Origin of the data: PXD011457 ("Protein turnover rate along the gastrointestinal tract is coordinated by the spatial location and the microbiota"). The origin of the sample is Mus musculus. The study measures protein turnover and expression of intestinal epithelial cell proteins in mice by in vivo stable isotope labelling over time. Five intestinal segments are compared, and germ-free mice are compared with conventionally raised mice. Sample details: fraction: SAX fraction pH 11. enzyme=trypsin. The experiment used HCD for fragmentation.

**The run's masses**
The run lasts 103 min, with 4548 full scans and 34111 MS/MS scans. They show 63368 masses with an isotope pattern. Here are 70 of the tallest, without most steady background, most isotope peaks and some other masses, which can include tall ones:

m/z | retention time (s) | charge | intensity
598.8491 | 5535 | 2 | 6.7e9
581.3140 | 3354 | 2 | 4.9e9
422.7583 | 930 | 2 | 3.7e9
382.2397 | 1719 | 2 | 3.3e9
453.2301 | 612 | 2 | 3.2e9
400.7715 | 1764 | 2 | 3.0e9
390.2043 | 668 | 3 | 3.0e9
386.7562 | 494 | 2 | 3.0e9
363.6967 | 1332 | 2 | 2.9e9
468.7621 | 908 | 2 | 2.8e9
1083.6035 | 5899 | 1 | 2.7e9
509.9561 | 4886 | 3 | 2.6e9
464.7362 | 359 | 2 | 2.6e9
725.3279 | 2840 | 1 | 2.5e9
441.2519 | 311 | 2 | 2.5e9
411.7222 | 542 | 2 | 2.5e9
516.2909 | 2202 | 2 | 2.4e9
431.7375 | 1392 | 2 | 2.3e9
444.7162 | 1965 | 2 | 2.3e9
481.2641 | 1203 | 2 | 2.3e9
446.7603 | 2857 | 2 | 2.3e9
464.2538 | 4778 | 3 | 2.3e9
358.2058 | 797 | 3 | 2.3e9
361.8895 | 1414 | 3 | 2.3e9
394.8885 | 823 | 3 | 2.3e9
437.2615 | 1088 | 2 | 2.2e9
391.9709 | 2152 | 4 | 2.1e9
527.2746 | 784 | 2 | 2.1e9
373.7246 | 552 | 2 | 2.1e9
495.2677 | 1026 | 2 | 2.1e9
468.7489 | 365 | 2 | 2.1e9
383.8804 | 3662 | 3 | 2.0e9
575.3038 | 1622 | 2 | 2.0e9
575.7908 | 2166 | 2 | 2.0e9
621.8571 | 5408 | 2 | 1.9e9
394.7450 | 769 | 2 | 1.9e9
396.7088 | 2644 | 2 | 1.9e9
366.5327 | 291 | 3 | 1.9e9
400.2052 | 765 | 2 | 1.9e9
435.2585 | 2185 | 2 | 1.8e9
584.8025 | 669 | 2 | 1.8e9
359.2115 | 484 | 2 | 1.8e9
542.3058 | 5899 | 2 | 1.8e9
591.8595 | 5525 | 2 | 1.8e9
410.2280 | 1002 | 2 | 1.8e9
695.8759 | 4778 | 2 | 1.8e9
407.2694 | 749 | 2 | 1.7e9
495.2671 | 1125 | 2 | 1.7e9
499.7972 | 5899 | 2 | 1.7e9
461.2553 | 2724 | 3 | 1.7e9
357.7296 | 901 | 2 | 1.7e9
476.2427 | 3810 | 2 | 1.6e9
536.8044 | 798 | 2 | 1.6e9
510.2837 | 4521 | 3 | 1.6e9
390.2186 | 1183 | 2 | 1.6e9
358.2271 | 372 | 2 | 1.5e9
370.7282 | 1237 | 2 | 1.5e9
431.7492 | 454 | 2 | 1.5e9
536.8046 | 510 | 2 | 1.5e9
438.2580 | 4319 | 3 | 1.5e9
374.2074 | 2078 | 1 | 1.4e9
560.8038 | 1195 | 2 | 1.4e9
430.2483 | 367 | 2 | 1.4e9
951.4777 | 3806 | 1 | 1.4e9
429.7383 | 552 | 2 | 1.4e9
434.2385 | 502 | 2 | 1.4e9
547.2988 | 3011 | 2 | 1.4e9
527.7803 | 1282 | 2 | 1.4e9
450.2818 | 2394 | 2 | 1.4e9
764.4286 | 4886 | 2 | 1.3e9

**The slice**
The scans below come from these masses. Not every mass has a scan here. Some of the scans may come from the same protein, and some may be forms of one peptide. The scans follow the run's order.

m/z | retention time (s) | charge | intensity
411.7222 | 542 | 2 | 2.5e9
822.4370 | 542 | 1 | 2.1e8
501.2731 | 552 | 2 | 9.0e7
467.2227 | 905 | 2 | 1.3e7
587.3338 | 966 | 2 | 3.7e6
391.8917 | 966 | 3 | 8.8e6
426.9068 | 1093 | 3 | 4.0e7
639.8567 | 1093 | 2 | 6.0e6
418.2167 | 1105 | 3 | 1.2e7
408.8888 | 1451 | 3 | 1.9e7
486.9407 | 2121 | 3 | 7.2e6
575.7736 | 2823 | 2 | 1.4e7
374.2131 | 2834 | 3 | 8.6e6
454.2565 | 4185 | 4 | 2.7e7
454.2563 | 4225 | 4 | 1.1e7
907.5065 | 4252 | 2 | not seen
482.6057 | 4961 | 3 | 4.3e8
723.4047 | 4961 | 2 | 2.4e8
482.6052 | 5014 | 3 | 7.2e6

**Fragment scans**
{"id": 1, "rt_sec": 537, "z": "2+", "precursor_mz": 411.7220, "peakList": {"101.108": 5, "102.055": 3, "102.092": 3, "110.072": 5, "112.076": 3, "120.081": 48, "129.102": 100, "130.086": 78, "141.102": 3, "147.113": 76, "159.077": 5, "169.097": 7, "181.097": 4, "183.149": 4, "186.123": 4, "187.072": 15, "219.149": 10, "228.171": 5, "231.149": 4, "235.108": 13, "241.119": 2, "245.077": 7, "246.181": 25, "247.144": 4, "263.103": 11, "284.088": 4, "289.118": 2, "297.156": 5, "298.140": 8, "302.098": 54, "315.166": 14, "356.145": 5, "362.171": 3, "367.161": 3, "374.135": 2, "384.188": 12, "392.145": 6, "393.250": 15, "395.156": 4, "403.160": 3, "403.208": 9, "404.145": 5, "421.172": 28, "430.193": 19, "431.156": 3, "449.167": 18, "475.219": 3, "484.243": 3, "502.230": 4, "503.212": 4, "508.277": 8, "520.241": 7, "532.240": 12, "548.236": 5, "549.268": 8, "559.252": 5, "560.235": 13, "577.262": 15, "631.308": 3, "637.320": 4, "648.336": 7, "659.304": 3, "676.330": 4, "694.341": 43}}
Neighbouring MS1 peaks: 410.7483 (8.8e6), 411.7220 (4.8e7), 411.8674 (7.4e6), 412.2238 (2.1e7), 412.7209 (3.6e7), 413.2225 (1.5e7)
Best hit: KGEDFVK - firm
Peak assignments: 129.102 = y1-H2O; 130.086 = y1-NH3; 147.113 = y1; 302.098 = internal GED; 120.081 = imm(F); 694.341 = y6; 246.181 = y2; 430.193 = b4; 449.167 = internal GEDF; 577.262 = b5; 187.072 = internal GE; 393.250 = y3; 315.166 = b3; 235.108 = internal DF-CO; 560.235 = b5-NH3; 263.103 = internal DF; 219.149 = internal FV-CO; 403.208 = precursor-NH3²⁺; 298.140 = b3-NH3; 508.277 = y4; 549.268 = a5; 169.097 = b2-NH3; 648.336 = a6; 245.077 = internal ED; 392.145 = internal EDF; 159.077 = internal GE-CO; 559.252 = b5-H2O; 228.171 = y2-H2O; 101.108 = a1; 297.156 = b3-H2O; 637.320 = y5; 247.144 = internal FV; 676.330 = b6; 186.123 = b2; 284.088 = internal GED-H2O; 659.304 = b6-NH3; 362.171 = internal DFV; 102.055 = imm(E); 374.135 = internal EDF-H2O

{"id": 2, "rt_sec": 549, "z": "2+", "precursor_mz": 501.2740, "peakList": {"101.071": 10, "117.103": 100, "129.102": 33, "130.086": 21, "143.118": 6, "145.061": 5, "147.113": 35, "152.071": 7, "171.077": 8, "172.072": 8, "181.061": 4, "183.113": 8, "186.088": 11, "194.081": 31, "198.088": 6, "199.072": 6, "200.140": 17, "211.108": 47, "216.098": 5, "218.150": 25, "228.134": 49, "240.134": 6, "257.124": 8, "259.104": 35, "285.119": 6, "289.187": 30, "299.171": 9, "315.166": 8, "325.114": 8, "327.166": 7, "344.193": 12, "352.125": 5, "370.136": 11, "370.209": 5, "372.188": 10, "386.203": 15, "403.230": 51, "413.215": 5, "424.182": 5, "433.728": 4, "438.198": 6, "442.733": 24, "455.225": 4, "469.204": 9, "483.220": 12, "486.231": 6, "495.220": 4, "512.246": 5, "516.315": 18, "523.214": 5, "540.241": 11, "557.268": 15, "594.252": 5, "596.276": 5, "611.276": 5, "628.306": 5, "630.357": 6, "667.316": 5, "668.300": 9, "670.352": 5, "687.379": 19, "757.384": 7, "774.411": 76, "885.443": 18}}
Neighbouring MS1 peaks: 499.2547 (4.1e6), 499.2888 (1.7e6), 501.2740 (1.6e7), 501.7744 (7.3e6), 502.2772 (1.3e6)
Best hit: VQSGNINAAK - firm
Peak assignments: 774.411 = y8; 403.230 = y4; 228.134 = b2; 211.108 = b2-NH3; 147.113 = y1; 259.104 = internal SGN; 129.102 = y1-H2O; 289.187 = y3; 218.150 = y2; 442.733 = y9-H2O²⁺; 130.086 = y1-NH3; 687.379 = y7; 885.443 = y9-NH3; 516.315 = y5; 200.140 = a2; 386.203 = y4-NH3; 344.193 = y7²⁺; 186.088 = internal NA; 101.071 = imm(Q); 372.188 = b4; 299.171 = internal INA; 469.204 = b5-NH3; 172.072 = internal GN; 257.124 = internal NAA; 315.166 = b3; 757.384 = y8-NH3; 198.088 = internal QS-H2O; 630.357 = y6; 486.231 = b5; 413.215 = internal NINA; 145.061 = internal SG; 370.209 = internal INAA; 216.098 = internal QS; 670.352 = y7-NH3

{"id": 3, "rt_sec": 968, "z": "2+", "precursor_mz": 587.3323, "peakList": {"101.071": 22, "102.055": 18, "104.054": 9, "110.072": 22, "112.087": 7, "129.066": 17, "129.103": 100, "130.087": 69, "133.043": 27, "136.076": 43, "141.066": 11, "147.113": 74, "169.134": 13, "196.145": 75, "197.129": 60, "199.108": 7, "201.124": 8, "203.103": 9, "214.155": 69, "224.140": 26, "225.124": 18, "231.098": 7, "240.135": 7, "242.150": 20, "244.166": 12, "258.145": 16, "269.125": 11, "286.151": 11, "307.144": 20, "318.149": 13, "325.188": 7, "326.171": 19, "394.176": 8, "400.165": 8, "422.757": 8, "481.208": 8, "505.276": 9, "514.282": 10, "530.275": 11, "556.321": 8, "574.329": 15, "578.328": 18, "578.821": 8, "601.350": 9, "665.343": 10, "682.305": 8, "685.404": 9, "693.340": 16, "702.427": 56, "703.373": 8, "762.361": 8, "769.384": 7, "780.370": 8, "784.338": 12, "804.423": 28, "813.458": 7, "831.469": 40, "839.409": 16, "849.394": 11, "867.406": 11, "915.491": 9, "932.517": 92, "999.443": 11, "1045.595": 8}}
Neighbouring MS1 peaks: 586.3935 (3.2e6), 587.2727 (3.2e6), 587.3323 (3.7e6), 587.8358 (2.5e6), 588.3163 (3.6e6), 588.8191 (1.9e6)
Best hit: QLTEGTRLQK - firm
Peak assignments: 129.103 = y1-H2O; 932.517 = y8; 147.113 = y1; 214.155 = a2; 130.087 = y1-NH3; 702.427 = y6; 831.469 = y7; 224.140 = b2-H2O; 101.071 = a1; 242.150 = b2; 326.171 = b3-NH3; 225.124 = b2-NH3; 578.328 = precursor-H2O²⁺; 102.055 = imm(E); 258.145 = y2-NH3; 514.282 = b9²⁺; 915.491 = y8-NH3; 505.276 = b9-H2O²⁺; 203.103 = internal TE-CO; 685.404 = y6-NH3; 1045.595 = y9; 578.821 = precursor-NH3²⁺; 769.384 = b7-NH3; 325.188 = b3-H2O; 231.098 = internal TE; 112.087 = imm(R-NH3); 813.458 = y7-H2O

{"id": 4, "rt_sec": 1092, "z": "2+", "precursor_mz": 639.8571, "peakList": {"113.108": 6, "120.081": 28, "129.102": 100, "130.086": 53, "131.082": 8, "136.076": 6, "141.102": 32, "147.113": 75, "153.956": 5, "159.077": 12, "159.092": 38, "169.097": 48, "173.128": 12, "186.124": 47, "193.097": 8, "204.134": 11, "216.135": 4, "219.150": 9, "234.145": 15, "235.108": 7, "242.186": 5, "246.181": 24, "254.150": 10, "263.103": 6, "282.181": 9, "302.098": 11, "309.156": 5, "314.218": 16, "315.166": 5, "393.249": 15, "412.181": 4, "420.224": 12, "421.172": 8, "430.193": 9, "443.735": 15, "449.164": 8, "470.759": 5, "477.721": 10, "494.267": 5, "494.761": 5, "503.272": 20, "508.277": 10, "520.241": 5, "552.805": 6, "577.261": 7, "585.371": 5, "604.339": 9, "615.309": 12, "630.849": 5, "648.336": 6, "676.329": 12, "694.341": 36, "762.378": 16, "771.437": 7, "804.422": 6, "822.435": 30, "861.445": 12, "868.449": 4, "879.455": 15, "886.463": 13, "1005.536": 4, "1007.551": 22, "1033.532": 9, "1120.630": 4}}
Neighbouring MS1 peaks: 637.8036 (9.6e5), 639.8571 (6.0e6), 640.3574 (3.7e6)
Best hit: ASIKK[Carbamidomethyl]GEDFVK - tentative; alternatively ASIK[Carbamidomethyl]KGEDFVK - speculative
The peaks do not settle the modification site.
Peak assignments under the best match: 129.102 = y1-H2O; 147.113 = y1; 130.086 = y1-NH3; 694.341 = y6; 120.081 = imm(F); 246.181 = y2; 1007.551 = y8; 314.218 = internal KK[Carbamidomethyl]; 879.455 = y7; 443.735 = b8²⁺; 393.249 = y3; 886.463 = b8; 676.329 = y6-H2O; 861.445 = y7-H2O; 159.077 = b2; 302.098 = internal GED; 254.150 = b3-H2O; 508.277 = y4; 604.339 = y10²⁺; 1033.532 = b9; 131.082 = a2; 449.164 = internal GEDF; 771.437 = b7; 235.108 = internal DF-CO; 263.103 = internal DF; 585.371 = b5; 630.849 = precursor-H2O²⁺; 242.186 = internal IK; 868.449 = b8-H2O; 1005.536 = a9; 1120.630 = y9

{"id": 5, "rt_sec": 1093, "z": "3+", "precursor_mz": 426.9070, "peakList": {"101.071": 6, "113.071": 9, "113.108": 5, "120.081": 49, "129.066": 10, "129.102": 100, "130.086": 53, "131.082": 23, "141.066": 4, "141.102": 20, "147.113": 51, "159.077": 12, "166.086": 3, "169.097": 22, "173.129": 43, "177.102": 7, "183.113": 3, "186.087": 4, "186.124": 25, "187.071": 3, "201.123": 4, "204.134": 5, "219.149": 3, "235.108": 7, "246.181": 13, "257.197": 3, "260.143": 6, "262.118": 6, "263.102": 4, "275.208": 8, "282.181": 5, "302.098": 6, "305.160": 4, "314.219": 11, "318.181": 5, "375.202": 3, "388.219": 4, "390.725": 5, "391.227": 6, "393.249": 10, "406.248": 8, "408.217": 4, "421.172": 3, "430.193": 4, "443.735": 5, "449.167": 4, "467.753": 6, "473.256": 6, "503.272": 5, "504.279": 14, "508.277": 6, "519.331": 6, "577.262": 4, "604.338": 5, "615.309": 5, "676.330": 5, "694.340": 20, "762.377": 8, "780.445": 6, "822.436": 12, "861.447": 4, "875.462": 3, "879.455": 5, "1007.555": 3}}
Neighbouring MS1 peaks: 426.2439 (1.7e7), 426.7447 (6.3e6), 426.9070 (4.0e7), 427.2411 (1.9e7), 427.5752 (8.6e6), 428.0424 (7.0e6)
Best hit: ASIKK[Carbamidomethyl]GEDFVK - tentative; alternatively ASIK[Carbamidomethyl]KGEDFVK - speculative
The peaks do not settle the modification site.
Peak assignments under the best match: 129.102 = y1-H2O; 130.086 = y1-NH3; 147.113 = y1; 120.081 = imm(F); 131.082 = a2; 694.340 = y6; 504.279 = y8²⁺; 246.181 = y2; 159.077 = b2; 393.249 = y3; 302.098 = internal GED; 508.277 = y4; 676.330 = y6-H2O; 443.735 = b8²⁺; 604.338 = y10²⁺; 879.455 = y7; 449.167 = internal GEDF; 861.447 = y7-H2O; 141.066 = b2-H2O; 1007.555 = y8

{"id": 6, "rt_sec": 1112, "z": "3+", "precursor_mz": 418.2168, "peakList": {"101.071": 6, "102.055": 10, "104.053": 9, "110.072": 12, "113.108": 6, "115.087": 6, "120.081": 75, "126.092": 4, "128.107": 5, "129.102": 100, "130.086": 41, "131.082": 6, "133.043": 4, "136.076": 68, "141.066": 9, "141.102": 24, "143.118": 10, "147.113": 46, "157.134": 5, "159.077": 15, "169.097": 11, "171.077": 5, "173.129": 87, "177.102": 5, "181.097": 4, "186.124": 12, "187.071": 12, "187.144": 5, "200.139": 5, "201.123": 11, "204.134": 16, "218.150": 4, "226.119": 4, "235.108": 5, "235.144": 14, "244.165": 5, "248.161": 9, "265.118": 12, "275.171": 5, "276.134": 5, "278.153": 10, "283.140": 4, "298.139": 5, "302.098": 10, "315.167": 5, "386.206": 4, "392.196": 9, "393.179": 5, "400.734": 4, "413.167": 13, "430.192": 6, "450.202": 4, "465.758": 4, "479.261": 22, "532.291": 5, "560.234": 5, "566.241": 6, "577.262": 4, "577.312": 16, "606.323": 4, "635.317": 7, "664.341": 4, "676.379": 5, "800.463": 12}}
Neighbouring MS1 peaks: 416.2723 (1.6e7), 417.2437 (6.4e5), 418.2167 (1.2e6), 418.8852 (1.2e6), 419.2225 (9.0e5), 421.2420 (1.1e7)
Compared with scan 1, the neutral mass is about 430.20 Da heavier. Recurring here: scan 1's b2, b3, b4, b5 and y1. Shifted by that mass: that scan's y2 to 676.379 (y5 here).
Best hit: KGEDFVK[Carbamidomethyl]NMK - fair
Peak assignments: 129.102 = y1-H2O; 120.081 = imm(F); 147.113 = y1; 130.086 = y1-NH3; 577.312 = y4; 413.167 = b4-NH3; 186.124 = b2; 169.097 = b2-NH3; 278.153 = y2; 102.055 = imm(E); 302.098 = internal GED; 104.053 = imm(M); 392.196 = y3; 430.192 = b4; 315.167 = b3; 298.139 = b3-NH3; 560.234 = b5-NH3; 676.379 = y5; 577.262 = b5

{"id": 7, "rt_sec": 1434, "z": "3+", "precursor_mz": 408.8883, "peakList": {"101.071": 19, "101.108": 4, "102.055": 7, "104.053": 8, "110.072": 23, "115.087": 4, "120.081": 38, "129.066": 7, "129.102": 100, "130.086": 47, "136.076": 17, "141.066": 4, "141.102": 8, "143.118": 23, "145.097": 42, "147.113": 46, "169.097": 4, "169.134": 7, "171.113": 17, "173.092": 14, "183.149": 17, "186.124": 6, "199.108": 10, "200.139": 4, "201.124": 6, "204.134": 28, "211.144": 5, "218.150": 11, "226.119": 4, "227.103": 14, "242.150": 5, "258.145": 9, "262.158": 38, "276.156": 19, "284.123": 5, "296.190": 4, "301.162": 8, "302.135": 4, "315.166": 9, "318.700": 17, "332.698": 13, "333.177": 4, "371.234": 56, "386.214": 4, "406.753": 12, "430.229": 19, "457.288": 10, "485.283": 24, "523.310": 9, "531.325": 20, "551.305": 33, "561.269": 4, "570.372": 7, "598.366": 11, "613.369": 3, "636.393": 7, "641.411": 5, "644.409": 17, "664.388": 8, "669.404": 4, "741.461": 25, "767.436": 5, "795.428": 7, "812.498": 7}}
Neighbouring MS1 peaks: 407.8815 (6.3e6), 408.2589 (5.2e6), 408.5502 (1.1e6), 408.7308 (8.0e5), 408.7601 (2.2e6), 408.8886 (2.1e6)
Best hit: GSRLHLMPEGK - firm
Peak assignments: 129.102 = y1-H2O; 130.086 = y1-NH3; 147.113 = y1; 551.305 = b5; 204.134 = y2; 110.072 = imm(H); 276.156 = b5²⁺; 430.229 = y4; 332.698 = b6²⁺; 315.166 = y3-H2O; 523.310 = a5; 301.162 = b3; 104.053 = imm(M); 664.388 = b6; 102.055 = imm(E); 795.428 = b7; 636.393 = a6; 186.124 = y2-H2O; 284.123 = internal PEG; 767.436 = a7; 561.269 = y5; 101.108 = imm(K); 333.177 = y3

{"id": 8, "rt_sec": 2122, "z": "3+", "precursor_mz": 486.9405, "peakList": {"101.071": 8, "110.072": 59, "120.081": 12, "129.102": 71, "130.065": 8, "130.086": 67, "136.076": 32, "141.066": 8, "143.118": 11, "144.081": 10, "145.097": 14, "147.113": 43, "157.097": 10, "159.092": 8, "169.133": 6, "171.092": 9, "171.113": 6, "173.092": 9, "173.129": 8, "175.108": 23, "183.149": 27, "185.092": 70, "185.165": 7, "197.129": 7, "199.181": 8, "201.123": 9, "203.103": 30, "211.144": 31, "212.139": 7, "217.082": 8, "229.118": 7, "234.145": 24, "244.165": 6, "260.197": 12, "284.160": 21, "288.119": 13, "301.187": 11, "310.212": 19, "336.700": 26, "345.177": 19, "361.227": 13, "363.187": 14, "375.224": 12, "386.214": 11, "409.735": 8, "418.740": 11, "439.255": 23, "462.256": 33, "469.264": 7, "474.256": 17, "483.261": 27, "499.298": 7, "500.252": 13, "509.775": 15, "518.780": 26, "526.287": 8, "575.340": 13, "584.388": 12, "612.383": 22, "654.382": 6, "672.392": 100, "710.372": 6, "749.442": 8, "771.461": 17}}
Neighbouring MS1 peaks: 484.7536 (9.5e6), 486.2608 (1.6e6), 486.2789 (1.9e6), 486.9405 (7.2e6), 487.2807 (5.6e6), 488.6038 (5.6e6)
Best hit: TQRLLHSEAYLK - firm
Peak assignments: 129.102 = y1-H2O; 130.086 = y1-NH3; 110.072 = imm(H); 147.113 = y1; 136.076 = imm(Y); 483.261 = b8²⁺; 518.780 = b9²⁺; 612.383 = b5; 474.256 = b8-H2O²⁺; 509.775 = b9-H2O²⁺; 288.119 = internal SEA; 260.197 = y2; 375.224 = b6²⁺; 584.388 = a5; 418.740 = b7²⁺; 386.214 = b3; 749.442 = b6; 409.735 = b7-H2O²⁺; 101.071 = imm(Q); 499.298 = b4; 710.372 = y6

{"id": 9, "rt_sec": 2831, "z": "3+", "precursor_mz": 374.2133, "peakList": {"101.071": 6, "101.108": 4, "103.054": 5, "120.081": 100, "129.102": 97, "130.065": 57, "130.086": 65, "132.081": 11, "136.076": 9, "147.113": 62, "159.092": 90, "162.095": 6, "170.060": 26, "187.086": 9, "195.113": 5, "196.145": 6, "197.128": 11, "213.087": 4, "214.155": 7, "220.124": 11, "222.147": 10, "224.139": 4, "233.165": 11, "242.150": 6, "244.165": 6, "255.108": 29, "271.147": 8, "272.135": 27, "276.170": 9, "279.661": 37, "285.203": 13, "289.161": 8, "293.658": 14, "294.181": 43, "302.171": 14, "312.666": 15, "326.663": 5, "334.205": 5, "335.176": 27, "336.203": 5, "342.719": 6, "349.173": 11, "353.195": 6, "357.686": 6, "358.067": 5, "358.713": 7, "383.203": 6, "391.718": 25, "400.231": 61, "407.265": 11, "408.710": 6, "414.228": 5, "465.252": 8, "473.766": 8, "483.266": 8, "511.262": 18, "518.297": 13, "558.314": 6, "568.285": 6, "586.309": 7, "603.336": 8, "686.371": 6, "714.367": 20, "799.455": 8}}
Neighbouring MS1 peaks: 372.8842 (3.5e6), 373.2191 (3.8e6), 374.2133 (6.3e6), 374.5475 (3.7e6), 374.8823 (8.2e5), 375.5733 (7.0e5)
Best hit: DRKWQIFK - firm
Peak assignments: 120.081 = imm(F); 129.102 = y1-H2O; 159.092 = imm(W); 130.086 = y1-NH3; 147.113 = y1; 400.231 = b3; 294.181 = y2; 255.108 = b2-NH3; 272.135 = b2; 714.367 = b5; 293.658 = b4²⁺; 285.203 = internal RK; 518.297 = y4-NH3; 407.265 = y3; 349.173 = b5-NH3²⁺; 276.170 = y2-H2O; 214.155 = internal QI-CO; 586.309 = b4; 383.203 = b3-NH3; 242.150 = internal QI; 101.071 = imm(Q); 357.686 = b5²⁺; 686.371 = a5; 558.314 = a4; 414.228 = b6²⁺; 101.108 = imm(K)

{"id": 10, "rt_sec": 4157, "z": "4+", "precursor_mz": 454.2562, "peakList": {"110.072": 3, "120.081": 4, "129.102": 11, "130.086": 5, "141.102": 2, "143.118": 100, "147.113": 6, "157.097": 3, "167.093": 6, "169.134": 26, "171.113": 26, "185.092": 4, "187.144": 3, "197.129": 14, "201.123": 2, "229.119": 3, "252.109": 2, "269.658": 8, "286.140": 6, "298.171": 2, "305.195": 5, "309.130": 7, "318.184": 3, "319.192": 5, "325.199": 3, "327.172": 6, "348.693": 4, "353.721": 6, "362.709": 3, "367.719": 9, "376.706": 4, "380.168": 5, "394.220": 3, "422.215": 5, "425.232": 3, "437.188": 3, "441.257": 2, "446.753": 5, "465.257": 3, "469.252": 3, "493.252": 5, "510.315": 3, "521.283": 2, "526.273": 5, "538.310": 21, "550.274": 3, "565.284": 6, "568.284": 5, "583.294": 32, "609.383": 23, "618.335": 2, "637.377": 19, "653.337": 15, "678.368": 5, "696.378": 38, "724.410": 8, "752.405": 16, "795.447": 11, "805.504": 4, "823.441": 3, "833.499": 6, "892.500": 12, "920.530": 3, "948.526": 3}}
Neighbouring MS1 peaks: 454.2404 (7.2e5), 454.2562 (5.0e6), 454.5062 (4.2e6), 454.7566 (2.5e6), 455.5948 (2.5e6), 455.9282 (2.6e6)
Best hit: GLDPARVNVPVIGGH[Carbamidomethyl]AGK - fair
Peak assignments: 143.118 = a2; 696.378 = y7; 583.294 = y6; 169.134 = internal VP-CO; 171.113 = b2; 538.310 = internal PARVN; 637.377 = internal PARVNV; 197.129 = internal VP; 892.500 = y9; 795.447 = y8; 129.102 = y1-H2O; 309.130 = internal GGH[Carbamidomethyl]; 286.140 = b3; 147.113 = y1; 422.215 = internal IGGH[Carbamidomethyl]; 380.168 = internal GGH[Carbamidomethyl]A; 446.753 = y9²⁺; 130.086 = y1-NH3; 526.273 = y5; 348.693 = y7²⁺; 469.252 = y4; 229.119 = internal LD; 325.199 = internal PAR; 823.441 = b8; 110.072 = imm(H); 441.257 = internal ARVN; 618.335 = internal PVIGGH[Carbamidomethyl]; 252.109 = internal GH[Carbamidomethyl]; 298.171 = y9³⁺; 201.123 = internal LD-CO

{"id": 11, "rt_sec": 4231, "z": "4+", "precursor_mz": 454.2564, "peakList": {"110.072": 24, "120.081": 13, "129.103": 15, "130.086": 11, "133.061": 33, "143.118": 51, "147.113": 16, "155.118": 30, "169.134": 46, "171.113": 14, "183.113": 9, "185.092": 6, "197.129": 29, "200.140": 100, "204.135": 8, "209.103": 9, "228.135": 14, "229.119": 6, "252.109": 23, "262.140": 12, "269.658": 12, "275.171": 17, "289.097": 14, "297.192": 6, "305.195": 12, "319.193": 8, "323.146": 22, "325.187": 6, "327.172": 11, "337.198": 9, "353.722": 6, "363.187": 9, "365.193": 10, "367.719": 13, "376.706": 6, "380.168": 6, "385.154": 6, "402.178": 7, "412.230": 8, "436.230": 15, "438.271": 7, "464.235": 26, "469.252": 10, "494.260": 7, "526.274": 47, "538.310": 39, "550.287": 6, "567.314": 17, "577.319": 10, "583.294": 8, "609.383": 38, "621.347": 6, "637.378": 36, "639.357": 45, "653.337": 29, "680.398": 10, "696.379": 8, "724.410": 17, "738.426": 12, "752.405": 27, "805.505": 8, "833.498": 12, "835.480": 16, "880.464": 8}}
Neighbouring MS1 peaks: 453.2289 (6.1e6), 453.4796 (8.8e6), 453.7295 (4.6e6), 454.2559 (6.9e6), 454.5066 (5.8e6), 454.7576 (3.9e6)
Best hit: [Carbamidomethyl]-GLDPARVNVPVIGGHAGK - fair
Peak assignments: 200.140 = a2; 526.274 = y6; 639.357 = y7; 538.310 = internal PARVN; 637.378 = internal PARVNV; 110.072 = imm(H); 252.109 = internal GGH; 323.146 = internal GGHA; 275.171 = y3; 835.480 = y9; 147.113 = y1; 129.103 = y1-H2O; 228.135 = b2; 738.426 = y8; 130.086 = y1-NH3; 469.252 = y5; 365.193 = internal IGGH; 412.230 = y4; 204.135 = y2; 880.464 = b8

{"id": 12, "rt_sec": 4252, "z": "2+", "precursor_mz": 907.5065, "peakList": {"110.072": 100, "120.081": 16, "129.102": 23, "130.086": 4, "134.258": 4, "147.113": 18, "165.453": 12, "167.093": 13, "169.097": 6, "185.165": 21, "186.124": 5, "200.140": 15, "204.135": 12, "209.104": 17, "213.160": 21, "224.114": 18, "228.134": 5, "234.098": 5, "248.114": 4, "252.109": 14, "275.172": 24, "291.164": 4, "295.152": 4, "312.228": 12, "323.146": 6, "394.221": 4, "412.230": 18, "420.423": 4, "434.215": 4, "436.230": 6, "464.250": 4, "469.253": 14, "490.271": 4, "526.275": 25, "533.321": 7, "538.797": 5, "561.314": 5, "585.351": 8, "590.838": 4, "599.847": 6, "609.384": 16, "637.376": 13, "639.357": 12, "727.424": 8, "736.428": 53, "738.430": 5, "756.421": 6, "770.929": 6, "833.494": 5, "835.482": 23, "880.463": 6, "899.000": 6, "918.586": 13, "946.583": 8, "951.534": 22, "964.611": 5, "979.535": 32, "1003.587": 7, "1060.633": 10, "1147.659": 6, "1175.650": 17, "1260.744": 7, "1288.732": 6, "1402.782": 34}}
Best hit: [Carbamidomethyl]-GLDPARVNVPVIGGHAGK - fair
Peak assignments: 110.072 = imm(H); 736.428 = y15²⁺; 1402.782 = b14; 979.535 = b9; 526.275 = y6; 275.172 = y3; 129.102 = y1-H2O; 835.482 = y9; 951.534 = a9; 185.165 = internal VI-CO; 213.160 = internal VI; 147.113 = y1; 412.230 = y4; 209.104 = internal HA; 1175.650 = b11; 200.140 = a2; 252.109 = internal GGH; 469.253 = y5; 637.376 = internal PARVNV; 204.135 = y2; 639.357 = y7; 1260.744 = a12; 1288.732 = b12; 880.463 = b8; 1147.659 = y12; 323.146 = internal GGHA; 899.000 = precursor-NH3²⁺; 169.097 = internal PA; 538.797 = b10²⁺; 186.124 = y2-H2O; 228.134 = b2; 561.314 = internal PVIGGH; 738.430 = y8; 490.271 = b9²⁺; 130.086 = y1-NH3; 394.221 = y4-H2O

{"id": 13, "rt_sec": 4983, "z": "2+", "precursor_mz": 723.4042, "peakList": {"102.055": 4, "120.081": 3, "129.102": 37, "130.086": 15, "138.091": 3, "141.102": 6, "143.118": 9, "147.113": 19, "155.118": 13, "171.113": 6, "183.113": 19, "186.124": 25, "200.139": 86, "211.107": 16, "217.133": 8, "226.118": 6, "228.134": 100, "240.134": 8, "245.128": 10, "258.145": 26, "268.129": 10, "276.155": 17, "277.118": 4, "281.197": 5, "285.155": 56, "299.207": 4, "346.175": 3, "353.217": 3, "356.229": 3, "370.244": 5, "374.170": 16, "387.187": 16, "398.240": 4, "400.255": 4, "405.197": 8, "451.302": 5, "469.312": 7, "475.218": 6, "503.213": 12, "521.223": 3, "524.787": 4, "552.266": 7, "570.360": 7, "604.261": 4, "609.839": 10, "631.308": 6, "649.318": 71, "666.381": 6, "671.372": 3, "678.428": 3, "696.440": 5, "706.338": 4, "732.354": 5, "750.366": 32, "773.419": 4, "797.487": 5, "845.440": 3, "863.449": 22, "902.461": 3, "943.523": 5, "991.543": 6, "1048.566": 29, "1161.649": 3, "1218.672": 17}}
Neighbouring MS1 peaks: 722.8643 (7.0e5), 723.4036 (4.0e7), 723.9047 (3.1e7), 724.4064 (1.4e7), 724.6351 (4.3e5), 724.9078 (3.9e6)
Best hit: NLGIGKITPFEEK - firm
Peak assignments: 228.134 = b2; 200.139 = a2; 649.318 = y5; 285.155 = b3; 129.102 = y1-H2O; 750.366 = y6; 1048.566 = y9; 258.145 = y2-H2O; 186.124 = internal GK; 863.449 = y7; 147.113 = y1; 276.155 = y2; 1218.672 = y11; 374.170 = internal PFE; 211.107 = b2-NH3; 387.187 = y3-H2O; 130.086 = y1-NH3; 503.213 = internal PFEE; 609.839 = y11²⁺; 268.129 = b3-NH3; 245.128 = internal PF; 143.118 = internal LG-CO; 217.133 = internal PF-CO; 405.197 = y3; 552.266 = y4; 475.218 = internal TPFE; 631.308 = y5-H2O; 171.113 = internal LG; 991.543 = y8; 666.381 = y12²⁺; 797.487 = b8; 732.354 = y6-H2O; 696.440 = b7; 370.244 = a4; 524.787 = y9²⁺; 398.240 = b4; 400.255 = internal GKIT; 299.207 = internal IGK; 102.055 = imm(E); 277.118 = internal FE; 678.428 = b7-H2O; 1161.649 = y10; 346.175 = internal TPF; 120.081 = imm(F); 356.229 = internal GIGK; 845.440 = y7-H2O

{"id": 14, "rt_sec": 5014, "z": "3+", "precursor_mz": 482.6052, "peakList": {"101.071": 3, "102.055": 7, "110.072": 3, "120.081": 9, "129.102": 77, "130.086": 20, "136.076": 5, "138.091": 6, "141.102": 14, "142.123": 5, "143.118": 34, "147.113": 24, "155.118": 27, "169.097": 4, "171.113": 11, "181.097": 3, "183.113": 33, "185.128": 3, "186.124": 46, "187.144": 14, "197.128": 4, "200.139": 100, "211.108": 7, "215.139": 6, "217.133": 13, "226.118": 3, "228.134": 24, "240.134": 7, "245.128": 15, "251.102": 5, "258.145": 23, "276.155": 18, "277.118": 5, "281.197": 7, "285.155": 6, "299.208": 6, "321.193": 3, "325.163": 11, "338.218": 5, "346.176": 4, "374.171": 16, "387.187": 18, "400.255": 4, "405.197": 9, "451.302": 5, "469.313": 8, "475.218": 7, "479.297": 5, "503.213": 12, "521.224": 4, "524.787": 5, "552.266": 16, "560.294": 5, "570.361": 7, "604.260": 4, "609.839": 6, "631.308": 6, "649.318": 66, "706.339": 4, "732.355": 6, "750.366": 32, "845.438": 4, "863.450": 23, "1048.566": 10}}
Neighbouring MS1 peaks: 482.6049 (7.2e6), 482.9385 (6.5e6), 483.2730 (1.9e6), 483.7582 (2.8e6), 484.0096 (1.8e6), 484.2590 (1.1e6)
The same neutral mass as scan 13, in a different charge state. Shared peaks include scan 13's y3, y4, y5, y6, y7, y9, y9²⁺ and y11²⁺.
Best hit: NLGIGKITPFEEK - firm
Peak assignments: 200.139 = a2; 129.102 = y1-H2O; 649.318 = y5; 186.124 = internal GK; 143.118 = internal LG-CO; 750.366 = y6; 228.134 = b2; 147.113 = y1; 258.145 = y2-H2O; 863.450 = y7; 130.086 = y1-NH3; 276.155 = y2; 387.187 = y3-H2O; 374.171 = internal PFE; 552.266 = y4; 245.128 = internal PF; 187.144 = internal IT-CO; 217.133 = internal PF-CO; 503.213 = internal PFEE; 171.113 = internal LG; 325.163 = y5²⁺; 1048.566 = y9; 405.197 = y3; 120.081 = imm(F); 102.055 = imm(E); 475.218 = internal TPFE; 211.108 = b2-NH3; 285.155 = b3; 215.139 = internal IT; 299.208 = internal IGK; 631.308 = y5-H2O; 732.355 = y6-H2O; 609.839 = y11²⁺; 524.787 = y9²⁺; 277.118 = internal FE; 845.438 = y7-H2O; 400.255 = internal GKIT; 346.176 = internal TPF; 197.128 = internal IT-H2O

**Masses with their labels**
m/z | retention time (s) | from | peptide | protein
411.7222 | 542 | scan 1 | KGEDFVK | Mdh2
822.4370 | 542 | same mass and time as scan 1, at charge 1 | KGEDFVK | Mdh2
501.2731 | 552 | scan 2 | VQSGNINAAK | Cct3
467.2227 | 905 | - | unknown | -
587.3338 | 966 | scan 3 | QLTEGTRLQK | Bin1
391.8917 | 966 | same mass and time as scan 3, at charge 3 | QLTEGTRLQK | Bin1
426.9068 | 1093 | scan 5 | ASIKK[Carbamidomethyl]GEDFVK (only a guess) | Mdh2, if the peptide is right
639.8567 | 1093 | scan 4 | ASIKK[Carbamidomethyl]GEDFVK (only a guess) | Mdh2, if the peptide is right
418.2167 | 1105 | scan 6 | KGEDFVK[Carbamidomethyl]NMK (uncertain) | Mdh2, if the peptide is right
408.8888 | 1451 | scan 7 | GSRLHLMPEGK | Bphl
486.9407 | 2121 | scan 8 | TQRLLHSEAYLK | Pbrm1
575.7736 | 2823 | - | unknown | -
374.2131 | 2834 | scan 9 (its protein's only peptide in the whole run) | DRKWQIFK | Arl1 (rests on one peptide)
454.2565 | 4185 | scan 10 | GLDPARVNVPVIGGH[Carbamidomethyl]AGK (uncertain) | Mdh2, if the peptide is right
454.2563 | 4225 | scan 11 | [Carbamidomethyl]-GLDPARVNVPVIGGHAGK (uncertain) | Mdh2, if the peptide is right
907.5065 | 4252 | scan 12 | [Carbamidomethyl]-GLDPARVNVPVIGGHAGK (uncertain) | Mdh2, if the peptide is right
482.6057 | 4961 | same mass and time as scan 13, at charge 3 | NLGIGKITPFEEK | Mdh2
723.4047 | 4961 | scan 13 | NLGIGKITPFEEK | Mdh2
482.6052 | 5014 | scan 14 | NLGIGKITPFEEK | Mdh2

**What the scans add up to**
- Scans 1, 13 and 14: 2 peptides of Malate dehydrogenase, mitochondrial (Mdh2, P08249). These scans cover residues 302-314 and 329-335 of its 338 residues. Scans 4, 5, 6, 10, 11 and 12 may belong here too.